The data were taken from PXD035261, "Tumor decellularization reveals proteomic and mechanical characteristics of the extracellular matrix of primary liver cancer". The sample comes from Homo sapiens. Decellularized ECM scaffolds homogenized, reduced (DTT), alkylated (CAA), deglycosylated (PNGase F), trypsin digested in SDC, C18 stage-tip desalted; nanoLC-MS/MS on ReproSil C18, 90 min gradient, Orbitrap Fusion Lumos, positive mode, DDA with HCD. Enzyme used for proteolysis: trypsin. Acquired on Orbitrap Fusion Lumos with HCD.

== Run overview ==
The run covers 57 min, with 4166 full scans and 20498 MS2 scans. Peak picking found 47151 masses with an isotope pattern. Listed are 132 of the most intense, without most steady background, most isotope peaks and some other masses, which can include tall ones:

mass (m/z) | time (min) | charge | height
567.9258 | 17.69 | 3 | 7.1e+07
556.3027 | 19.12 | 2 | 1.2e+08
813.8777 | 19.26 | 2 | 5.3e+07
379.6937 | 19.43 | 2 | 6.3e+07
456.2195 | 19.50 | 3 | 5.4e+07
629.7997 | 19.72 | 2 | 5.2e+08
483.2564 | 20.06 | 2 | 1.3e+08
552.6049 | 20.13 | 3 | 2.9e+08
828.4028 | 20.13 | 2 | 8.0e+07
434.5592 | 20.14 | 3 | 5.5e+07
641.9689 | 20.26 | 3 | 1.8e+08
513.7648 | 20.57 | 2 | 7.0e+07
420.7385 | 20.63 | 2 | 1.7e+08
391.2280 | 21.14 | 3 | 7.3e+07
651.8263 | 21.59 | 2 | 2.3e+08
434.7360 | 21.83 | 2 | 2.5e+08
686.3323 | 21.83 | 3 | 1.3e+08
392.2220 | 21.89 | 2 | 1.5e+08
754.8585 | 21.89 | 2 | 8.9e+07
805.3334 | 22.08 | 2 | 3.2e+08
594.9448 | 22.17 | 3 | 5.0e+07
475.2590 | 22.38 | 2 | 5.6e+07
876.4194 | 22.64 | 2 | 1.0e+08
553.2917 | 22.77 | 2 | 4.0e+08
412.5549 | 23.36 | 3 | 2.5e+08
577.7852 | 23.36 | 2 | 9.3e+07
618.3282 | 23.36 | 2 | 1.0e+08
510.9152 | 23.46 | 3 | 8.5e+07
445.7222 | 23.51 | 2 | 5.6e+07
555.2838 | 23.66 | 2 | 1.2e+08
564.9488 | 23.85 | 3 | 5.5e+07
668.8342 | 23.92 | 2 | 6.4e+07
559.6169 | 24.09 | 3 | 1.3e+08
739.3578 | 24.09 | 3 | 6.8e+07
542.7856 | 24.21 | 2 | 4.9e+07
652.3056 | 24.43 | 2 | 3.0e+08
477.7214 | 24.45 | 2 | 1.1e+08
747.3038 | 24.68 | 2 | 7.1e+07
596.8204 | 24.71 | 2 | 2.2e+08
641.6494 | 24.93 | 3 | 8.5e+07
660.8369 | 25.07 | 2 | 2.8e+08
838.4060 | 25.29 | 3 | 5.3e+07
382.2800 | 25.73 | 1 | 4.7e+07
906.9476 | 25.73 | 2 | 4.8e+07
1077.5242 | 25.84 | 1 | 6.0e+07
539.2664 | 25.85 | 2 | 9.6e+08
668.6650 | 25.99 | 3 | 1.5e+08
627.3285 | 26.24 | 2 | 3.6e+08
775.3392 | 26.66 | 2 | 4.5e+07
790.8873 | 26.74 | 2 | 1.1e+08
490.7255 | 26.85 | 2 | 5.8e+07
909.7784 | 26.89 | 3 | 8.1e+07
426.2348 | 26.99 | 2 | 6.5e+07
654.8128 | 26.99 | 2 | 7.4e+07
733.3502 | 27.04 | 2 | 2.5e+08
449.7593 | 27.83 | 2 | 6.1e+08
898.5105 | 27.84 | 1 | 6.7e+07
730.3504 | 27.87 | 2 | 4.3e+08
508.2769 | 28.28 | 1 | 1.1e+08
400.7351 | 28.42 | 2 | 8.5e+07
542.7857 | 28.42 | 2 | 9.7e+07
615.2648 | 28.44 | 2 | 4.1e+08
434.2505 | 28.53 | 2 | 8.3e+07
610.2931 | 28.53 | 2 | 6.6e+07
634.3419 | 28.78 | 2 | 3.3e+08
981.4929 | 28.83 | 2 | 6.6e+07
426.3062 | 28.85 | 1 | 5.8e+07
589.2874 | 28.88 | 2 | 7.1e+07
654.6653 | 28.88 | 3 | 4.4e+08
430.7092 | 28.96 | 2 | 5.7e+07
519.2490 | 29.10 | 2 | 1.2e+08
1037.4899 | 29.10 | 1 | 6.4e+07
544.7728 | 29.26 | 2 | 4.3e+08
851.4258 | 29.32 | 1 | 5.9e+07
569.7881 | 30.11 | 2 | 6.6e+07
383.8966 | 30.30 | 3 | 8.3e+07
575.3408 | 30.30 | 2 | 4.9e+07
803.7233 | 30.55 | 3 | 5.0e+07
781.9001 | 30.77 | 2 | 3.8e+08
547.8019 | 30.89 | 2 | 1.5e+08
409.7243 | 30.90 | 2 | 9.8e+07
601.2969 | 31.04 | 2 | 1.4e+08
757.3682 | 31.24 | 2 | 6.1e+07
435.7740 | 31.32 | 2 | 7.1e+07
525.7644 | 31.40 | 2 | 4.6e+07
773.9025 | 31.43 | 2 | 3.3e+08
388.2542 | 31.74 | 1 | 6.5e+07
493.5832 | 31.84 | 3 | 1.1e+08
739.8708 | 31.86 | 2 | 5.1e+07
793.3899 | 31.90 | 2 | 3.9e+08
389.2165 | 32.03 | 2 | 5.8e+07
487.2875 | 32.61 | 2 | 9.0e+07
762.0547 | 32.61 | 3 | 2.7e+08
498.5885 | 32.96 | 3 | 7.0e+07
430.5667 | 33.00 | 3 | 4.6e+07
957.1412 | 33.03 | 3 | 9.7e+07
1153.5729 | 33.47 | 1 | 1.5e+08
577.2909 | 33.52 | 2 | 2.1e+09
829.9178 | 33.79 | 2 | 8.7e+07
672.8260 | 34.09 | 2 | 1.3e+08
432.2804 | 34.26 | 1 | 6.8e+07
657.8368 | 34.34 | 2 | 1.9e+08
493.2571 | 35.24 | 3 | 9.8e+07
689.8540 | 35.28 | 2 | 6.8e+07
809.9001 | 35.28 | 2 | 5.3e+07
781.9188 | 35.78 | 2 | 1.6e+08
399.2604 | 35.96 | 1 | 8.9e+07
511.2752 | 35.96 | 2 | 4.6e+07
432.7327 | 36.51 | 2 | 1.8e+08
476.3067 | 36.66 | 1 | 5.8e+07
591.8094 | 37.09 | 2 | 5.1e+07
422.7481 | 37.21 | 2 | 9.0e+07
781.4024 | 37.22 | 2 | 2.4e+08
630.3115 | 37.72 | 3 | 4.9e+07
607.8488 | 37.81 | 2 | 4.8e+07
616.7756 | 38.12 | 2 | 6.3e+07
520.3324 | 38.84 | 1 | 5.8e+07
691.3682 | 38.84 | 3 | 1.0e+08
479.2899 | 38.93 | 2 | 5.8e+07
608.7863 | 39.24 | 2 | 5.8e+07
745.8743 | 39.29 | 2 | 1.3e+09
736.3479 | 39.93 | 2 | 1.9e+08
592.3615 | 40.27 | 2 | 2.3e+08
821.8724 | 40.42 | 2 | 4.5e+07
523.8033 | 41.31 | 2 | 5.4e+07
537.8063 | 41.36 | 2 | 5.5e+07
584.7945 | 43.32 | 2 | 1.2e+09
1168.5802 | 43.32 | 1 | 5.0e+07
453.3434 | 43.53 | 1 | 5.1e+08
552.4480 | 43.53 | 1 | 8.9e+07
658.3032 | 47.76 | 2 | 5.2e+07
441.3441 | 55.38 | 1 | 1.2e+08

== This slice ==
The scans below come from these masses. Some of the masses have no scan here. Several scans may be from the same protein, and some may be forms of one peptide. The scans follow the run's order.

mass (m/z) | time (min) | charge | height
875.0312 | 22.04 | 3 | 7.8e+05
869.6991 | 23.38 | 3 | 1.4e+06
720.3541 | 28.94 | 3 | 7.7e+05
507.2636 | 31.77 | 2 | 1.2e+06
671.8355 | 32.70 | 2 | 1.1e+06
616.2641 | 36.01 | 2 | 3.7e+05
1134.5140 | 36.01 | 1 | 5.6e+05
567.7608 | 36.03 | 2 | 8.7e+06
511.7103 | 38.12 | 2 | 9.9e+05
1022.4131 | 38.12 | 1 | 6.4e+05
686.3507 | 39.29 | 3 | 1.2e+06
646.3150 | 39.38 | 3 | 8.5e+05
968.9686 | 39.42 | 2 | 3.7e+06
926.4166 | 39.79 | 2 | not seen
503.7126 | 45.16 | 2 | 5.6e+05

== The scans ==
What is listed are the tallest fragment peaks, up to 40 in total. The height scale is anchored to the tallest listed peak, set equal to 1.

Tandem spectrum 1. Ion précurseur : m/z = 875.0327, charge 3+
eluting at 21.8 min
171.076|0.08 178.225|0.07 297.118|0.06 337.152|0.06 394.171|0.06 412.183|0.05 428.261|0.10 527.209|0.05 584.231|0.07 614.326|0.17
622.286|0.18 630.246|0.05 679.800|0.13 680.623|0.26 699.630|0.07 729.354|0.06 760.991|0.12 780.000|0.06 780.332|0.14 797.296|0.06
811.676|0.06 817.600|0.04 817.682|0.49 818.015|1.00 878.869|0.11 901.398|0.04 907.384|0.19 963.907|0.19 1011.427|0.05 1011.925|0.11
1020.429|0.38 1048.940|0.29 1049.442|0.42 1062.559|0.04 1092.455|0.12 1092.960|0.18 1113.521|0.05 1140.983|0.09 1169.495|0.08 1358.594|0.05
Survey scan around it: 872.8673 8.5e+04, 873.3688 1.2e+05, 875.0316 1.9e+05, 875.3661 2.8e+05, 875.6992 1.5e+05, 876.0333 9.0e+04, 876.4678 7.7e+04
Assignment: GDP[Oxidation]GPSGP[Oxidation]P[Oxidation]GP[Oxidation]P[Oxidation]GDDGERGDDGEVGPR, 0.70
From: Collagen alpha-1(V) chain (COL5A1, P20908), if the peptide is right
Fragment matches: y(4) (428.261); y(6) (614.326); y(7) (729.354); y(9) (901.398); y(12)^2+ (622.286); y(13) (1358.594); y(13)^2+ (679.800); y(17)^2+ (878.869); y(18)^2+ (907.384); y(19)^2+ (963.907); y(20)^2+ (1020.429); y(21)^2+ (1048.940); y(22)^2+ (1092.455); y(23)^2+ (1140.983); y(24)^2+ (1169.495); y(24)^3+ (780.000); y(25)^3+ (817.682); b(6) (527.209); b(7) (584.231); y(20)-H2O^2+ (1011.427); y(20)-NH3^2+ (1011.925); int P[Oxidation]G (171.076); int P[Oxidation]GPSG (412.183); y(24)^3+ 13C (780.332); y(25)^3+ 13C (818.015); y(21)^2+ 13C (1049.442); y(22)^2+ 13C (1092.960)

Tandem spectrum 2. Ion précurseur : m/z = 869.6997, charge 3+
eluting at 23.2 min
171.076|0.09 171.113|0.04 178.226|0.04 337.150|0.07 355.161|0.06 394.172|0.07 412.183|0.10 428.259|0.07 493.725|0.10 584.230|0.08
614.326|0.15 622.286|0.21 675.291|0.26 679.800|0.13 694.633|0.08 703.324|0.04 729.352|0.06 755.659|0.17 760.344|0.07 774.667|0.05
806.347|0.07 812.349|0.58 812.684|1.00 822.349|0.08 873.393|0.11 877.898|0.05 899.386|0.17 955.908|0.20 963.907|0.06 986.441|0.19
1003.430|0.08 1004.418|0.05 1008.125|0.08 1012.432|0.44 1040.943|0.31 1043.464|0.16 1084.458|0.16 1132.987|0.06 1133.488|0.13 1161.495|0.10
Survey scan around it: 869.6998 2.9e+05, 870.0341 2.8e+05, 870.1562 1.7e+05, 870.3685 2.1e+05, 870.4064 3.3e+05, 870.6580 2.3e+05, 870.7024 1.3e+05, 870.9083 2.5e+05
Assignment: GDP[Oxidation]GPSGP[Oxidation]P[Oxidation]GPP[Oxidation]GDDGERGDDGEVGPR, 0.40
From: Collagen alpha-1(V) chain (COL5A1, P20908), if the peptide is right
Fragment matches: y(4) (428.259); y(6) (614.326); y(7) (729.352); y(12)^2+ (622.286); y(13)^2+ (679.800); y(16)^2+ (822.349); y(18)^2+ (899.386); y(19)^2+ (955.908); y(20)^2+ (1012.432); y(21)^2+ (1040.943); y(22)^2+ (1084.458); y(23)^2+ (1132.987); y(24)^2+ (1161.495); y(24)^3+ (774.667); y(25)^3+ (812.349); b(7) (584.230); y(20)-H2O^2+ (1003.430); int P[Oxidation]GPS (355.161); int P[Oxidation]GPSG (412.183); y(25)^3+ 13C (812.684); y(23)^2+ 13C (1133.488)

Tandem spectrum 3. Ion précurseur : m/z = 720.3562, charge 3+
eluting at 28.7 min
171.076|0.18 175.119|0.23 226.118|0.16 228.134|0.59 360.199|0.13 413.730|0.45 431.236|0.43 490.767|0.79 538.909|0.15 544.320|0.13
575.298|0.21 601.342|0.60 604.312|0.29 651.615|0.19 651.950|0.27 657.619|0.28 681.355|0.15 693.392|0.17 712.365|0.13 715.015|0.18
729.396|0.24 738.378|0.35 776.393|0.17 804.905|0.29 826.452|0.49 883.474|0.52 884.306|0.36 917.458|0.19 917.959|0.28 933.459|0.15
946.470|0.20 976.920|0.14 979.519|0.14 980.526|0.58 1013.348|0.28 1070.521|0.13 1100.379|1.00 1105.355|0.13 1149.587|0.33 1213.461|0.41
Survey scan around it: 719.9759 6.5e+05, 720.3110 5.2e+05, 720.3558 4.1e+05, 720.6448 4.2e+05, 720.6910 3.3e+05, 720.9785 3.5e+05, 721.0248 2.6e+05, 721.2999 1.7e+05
Assignment: GPNGPQGPTGFP[Oxidation]GP[Oxidation]KGPP[Oxidation]GPP[Oxidation]GK, 0.30
From: Collagen alpha-1(V) chain (COL5A1, P20908), if the peptide is right
Fragment matches: y(7) (681.355); y(8) (738.378); y(10) (979.519); y(12) (1149.587); y(12)^2+ (575.298); y(16)^2+ (776.393); y(17)^2+ (804.905); y(19)^2+ (917.458); y(19)^2+ 13C (917.959)

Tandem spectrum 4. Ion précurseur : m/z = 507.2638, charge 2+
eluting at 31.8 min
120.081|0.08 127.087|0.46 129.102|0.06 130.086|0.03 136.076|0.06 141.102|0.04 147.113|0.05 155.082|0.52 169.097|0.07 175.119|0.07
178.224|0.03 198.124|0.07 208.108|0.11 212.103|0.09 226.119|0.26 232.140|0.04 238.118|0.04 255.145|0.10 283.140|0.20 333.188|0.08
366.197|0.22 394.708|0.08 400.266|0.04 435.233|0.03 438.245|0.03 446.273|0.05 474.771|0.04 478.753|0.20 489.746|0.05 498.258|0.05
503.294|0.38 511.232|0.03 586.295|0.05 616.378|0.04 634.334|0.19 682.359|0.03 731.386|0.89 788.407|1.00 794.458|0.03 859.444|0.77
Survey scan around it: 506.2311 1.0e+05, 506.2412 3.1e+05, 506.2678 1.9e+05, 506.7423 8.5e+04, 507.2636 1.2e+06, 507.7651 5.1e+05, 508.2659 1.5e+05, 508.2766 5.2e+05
Assignment: GPAGPMGLTGR, 0.99
From: Collagen alpha-1(V) chain (COL5A1, P20908)
Fragment matches: y(1) (175.119); y(2) (232.140); y(3) (333.188); y(4) (446.273); y(5) (503.294); y(6) (634.334); y(7) (731.386); y(7)^2+ (366.197); y(8) (788.407); y(8)^2+ (394.708); y(9) (859.444); y(10)^2+ (478.753); b(2) (155.082); b(3) (226.119); b(4) (283.140); b(6) (511.232); b(3)-H2O (208.108); a(2) (127.087); a(3) (198.124); a(4) (255.145); precursor-H2O^2+ (498.258); int PA-CO (141.102); int PA (169.097)

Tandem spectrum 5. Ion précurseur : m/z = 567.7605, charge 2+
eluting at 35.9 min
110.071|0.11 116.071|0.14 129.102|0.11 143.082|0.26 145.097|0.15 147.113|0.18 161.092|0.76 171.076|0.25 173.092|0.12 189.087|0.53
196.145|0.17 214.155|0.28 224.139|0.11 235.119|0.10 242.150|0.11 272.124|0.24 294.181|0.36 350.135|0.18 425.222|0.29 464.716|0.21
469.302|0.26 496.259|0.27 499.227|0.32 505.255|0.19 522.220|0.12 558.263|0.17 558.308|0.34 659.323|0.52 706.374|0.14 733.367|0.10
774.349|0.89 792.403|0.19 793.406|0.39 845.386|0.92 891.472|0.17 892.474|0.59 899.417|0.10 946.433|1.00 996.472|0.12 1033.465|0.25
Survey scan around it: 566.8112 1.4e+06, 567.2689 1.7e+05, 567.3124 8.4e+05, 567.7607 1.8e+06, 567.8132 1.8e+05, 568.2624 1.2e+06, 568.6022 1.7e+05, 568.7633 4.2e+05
Assignment: TSTADYAMFK, 0.99
From: Fibrinogen gamma chain (FGG, P02679)
Fragment matches: y(1) (147.113); y(2) (294.181); y(3) (425.222); y(4) (496.259); y(5) (659.323); y(6) (774.349); y(7) (845.386); y(8) (946.433); y(9) (1033.465); b(2) (189.087); y(1)-H2O (129.102); y(8)-H2O^2+ (464.716); b(2)-H2O (171.076); b(3)-H2O (272.124); a(2) (161.092); int TA-CO (145.097); int TA (173.092); int ADY (350.135)

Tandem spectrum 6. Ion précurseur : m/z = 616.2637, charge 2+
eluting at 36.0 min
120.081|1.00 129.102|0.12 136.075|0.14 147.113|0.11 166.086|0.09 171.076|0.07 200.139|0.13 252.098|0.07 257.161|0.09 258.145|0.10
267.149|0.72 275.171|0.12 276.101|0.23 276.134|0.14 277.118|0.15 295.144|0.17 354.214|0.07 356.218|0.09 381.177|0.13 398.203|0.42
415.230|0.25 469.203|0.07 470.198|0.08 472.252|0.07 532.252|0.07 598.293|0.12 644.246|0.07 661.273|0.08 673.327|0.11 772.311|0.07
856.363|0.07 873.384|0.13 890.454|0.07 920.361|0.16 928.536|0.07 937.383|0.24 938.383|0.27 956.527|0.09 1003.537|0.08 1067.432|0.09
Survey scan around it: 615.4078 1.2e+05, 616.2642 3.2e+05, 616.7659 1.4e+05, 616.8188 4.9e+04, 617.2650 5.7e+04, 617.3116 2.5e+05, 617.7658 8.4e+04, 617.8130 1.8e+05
Assignment: FFTSHNGM[Oxidation]QF, 0.55
From: Fibrinogen gamma chain (FGG, P02679), if the peptide is right
Fragment matches: y(1) (166.086); y(8) (937.383); b(2) (295.144); b(8) (938.383); y(2)-H2O (276.134); y(2)-NH3 (277.118); y(8)-CH4SO (873.384); y(9)-NH3 (1067.432); a(2) (267.149); int M[Oxidation]Q (276.101); Imm-F (120.081)

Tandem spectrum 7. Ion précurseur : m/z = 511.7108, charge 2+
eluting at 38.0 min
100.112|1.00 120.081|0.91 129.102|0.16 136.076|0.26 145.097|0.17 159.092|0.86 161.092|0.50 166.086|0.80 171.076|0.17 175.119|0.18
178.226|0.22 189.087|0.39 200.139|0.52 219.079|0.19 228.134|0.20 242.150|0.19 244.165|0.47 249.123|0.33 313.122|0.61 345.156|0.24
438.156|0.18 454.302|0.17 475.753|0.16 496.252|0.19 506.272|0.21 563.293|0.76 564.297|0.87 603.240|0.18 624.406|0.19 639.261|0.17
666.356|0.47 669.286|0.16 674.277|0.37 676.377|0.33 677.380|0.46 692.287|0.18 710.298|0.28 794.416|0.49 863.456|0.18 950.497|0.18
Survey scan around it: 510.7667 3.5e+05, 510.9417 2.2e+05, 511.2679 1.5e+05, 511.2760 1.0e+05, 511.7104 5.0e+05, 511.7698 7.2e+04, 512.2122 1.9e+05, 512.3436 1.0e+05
Assignment: TSTADYAM[Oxidation]F, 0.99
From: Fibrinogen gamma chain (FGG, P02679)
Fragment matches: y(1) (166.086); y(2) (313.122); b(2) (189.087); b(6) (639.261); b(7) (710.298); y(2)-CH4SO (249.123); y(6)-CH4SO (669.286); b(2)-H2O (171.076); b(7)-H2O (692.287); a(2) (161.092); Imm-F (120.081); Imm-Y (136.076)

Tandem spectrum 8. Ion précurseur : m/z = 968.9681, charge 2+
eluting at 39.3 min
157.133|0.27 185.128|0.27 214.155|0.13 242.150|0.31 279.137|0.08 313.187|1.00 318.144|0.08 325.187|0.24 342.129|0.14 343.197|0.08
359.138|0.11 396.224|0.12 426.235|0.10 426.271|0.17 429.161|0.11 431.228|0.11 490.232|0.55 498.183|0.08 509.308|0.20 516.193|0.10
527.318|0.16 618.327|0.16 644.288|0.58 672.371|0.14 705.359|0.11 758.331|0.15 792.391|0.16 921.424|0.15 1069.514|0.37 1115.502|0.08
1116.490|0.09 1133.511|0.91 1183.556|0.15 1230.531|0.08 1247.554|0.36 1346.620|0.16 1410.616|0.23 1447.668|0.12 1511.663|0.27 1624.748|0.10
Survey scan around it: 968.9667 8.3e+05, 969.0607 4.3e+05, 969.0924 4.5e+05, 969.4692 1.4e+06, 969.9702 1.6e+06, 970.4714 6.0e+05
Assignment: AIQLTYNPDESSKPNM[Oxidation]I, 0.95
From: Fibrinogen gamma chain (FGG, P02679)
Fragment matches: y(2) (279.137); y(4) (490.232); y(5) (618.327); y(6) (705.359); y(7) (792.391); y(10) (1133.511); y(11) (1247.554); y(12) (1410.616); y(13) (1511.663); y(14) (1624.748); b(2) (185.128); b(3) (313.187); b(4) (426.271); b(5) (527.318); y(4)-CH4SO (426.235); y(10)-CH4SO (1069.514); y(10)-H2O (1115.502); y(10)-NH3 (1116.490); y(11)-CH4SO (1183.556); y(11)-NH3 (1230.531); y(12)-CH4SO (1346.620); y(13)-CH4SO (1447.668); b(5)-H2O (509.308); b(6)-H2O (672.371); a(2) (157.133); int IQ-CO (214.155); int IQ (242.150); int QLT-H2O (325.187); int PDE (342.129); int QLT (343.197); int PNM[Oxidation] (359.138); int PDES (429.161); int PDESS (516.193); int PDESSK (644.288)

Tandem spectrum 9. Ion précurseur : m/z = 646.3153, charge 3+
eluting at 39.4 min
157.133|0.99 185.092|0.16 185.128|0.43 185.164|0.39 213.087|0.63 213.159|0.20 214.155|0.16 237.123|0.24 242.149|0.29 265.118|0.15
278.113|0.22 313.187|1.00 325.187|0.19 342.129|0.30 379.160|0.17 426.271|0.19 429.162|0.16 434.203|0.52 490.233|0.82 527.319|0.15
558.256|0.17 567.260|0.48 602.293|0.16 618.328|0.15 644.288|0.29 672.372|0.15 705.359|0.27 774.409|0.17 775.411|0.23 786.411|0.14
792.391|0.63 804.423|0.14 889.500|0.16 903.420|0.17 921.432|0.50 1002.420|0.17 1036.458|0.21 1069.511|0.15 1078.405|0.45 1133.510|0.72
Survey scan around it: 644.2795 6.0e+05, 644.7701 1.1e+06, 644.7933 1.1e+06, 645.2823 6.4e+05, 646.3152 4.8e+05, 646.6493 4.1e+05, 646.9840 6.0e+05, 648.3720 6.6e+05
The same neutral mass as scan 8, in a different charge state and at about the same time. The peaks in common include that scan's b(3), b(4), b(5), y(4), y(5), y(6), y(7) and y(10).
Assignment: AIQLTYNPDESSKPNM[Oxidation]I, 0.70; AIQLTYNPDESSKP[Oxidation]NMI, 0.30
Positional isomers that this scan does not fully resolve.
From: Fibrinogen gamma chain (FGG, P02679)
Fragment matches for the leading candidate: y(4) (490.233); y(5) (618.328); y(6) (705.359); y(7) (792.391); y(8) (921.432); y(9) (1036.458); y(10) (1133.510); y(10)^2+ (567.260); b(2) (185.128); b(3) (313.187); b(4) (426.271); b(5) (527.319); b(7) (804.423); b(16)^2+ (903.420); y(10)-CH4SO (1069.511); y(10)-H2O^2+ (558.256); b(6)-H2O (672.372); b(7)-H2O (786.411); a(2) (157.133); int PD-CO (185.092); int PD (213.087); int IQ-CO (214.155); int TY-CO (237.123); int IQ (242.149); int TY (265.118); int YN (278.113); int PDE (342.129); int TYN (379.160); int PDES (429.162); int PDESSK (644.288)

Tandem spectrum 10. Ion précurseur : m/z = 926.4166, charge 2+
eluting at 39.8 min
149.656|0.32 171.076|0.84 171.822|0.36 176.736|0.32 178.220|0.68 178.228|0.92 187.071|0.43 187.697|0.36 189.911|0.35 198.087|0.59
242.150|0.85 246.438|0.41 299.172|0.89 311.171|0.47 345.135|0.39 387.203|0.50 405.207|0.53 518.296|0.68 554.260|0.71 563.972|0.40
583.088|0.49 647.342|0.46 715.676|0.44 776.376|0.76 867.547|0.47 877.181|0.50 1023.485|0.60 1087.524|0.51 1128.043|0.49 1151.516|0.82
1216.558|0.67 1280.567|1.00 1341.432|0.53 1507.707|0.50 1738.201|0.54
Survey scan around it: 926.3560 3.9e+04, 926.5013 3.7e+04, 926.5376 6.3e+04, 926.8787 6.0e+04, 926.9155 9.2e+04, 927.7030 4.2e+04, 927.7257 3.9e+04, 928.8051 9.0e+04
Assignment: GTGEGGLEEM[Oxidation]VEELNSGK, 0.90
From: Drebrin-like protein (DBNL, Q9UJU6)
Fragment matches: y(4) (405.207); y(5) (518.296); y(6) (647.342); y(7) (776.376); y(10) (1151.516); y(11) (1280.567); y(14) (1507.707); b(4) (345.135); y(4)-H2O (387.203); y(10)-CH4SO (1087.524); b(3)-H2O (198.087); b(7)-H2O (554.260)

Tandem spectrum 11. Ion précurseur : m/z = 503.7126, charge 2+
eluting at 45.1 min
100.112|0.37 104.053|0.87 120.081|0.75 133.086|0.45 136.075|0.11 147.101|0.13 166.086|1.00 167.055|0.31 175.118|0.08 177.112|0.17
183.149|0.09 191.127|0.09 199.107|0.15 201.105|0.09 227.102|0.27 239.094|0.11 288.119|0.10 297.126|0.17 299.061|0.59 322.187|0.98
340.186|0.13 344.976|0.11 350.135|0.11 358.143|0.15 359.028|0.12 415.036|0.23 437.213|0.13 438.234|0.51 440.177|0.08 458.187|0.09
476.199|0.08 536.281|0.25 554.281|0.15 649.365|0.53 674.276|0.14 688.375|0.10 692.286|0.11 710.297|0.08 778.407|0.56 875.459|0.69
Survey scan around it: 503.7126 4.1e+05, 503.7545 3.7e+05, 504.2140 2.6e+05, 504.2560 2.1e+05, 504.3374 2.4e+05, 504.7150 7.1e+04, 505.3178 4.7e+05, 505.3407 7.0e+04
Compared with scan 7, the neutral mass is about 16.00 Da lighter. The peaks in common include that scan's b(7) and y(1). Shifted by that mass: that scan's y(2) to 297.126.
Assignment: TSTADYAMF, 0.65
From: Fibrinogen gamma chain (FGG, P02679), if the peptide is right
Fragment matches: y(1) (166.086); y(2) (297.126); b(5) (476.199); b(7) (710.297); b(5)-H2O (458.187); b(7)-H2O (692.286); int TAD (288.119); int ADY (350.135); Imm-M (104.053); Imm-F (120.081); Imm-Y (136.075)

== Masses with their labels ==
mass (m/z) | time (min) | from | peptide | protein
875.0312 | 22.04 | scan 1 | GDP[Oxidation]GPSGP[Oxidation]P[Oxidation]GP[Oxidation]P[Oxidation]GDDGERGDDGEVGPR (uncertain) | COL5A1, if the peptide is right
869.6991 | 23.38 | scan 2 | GDP[Oxidation]GPSGP[Oxidation]P[Oxidation]GPP[Oxidation]GDDGERGDDGEVGPR (only a guess) | COL5A1, if the peptide is right
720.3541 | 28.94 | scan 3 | GPNGPQGPTGFP[Oxidation]GP[Oxidation]KGPP[Oxidation]GPP[Oxidation]GK (only a guess) | COL5A1, if the peptide is right
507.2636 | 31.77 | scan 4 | GPAGPMGLTGR | COL5A1
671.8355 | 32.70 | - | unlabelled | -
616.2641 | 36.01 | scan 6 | FFTSHNGM[Oxidation]QF (uncertain) | FGG, if the peptide is right
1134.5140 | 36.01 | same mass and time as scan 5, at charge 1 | TSTADYAMFK | FGG
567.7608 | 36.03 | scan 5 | TSTADYAMFK | FGG
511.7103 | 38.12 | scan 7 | TSTADYAM[Oxidation]F | FGG
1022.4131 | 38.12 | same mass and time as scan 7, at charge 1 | TSTADYAM[Oxidation]F | FGG
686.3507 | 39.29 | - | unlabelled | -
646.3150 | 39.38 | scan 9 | AIQLTYNPDESSKPNM[Oxidation]I (site uncertain) | FGG
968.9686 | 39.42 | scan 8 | AIQLTYNPDESSKPNM[Oxidation]I | FGG
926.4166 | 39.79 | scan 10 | GTGEGGLEEM[Oxidation]VEELNSGK | DBNL
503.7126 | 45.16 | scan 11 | TSTADYAMF (uncertain) | FGG, if the peptide is right

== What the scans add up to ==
- Scans 5, 7, 8 and 9: 3 peptides of Fibrinogen gamma chain (FGG, P02679). These scans cover residues 89-105 and 283-292 of its 453 residues. Scans 6 and 11 may belong here too.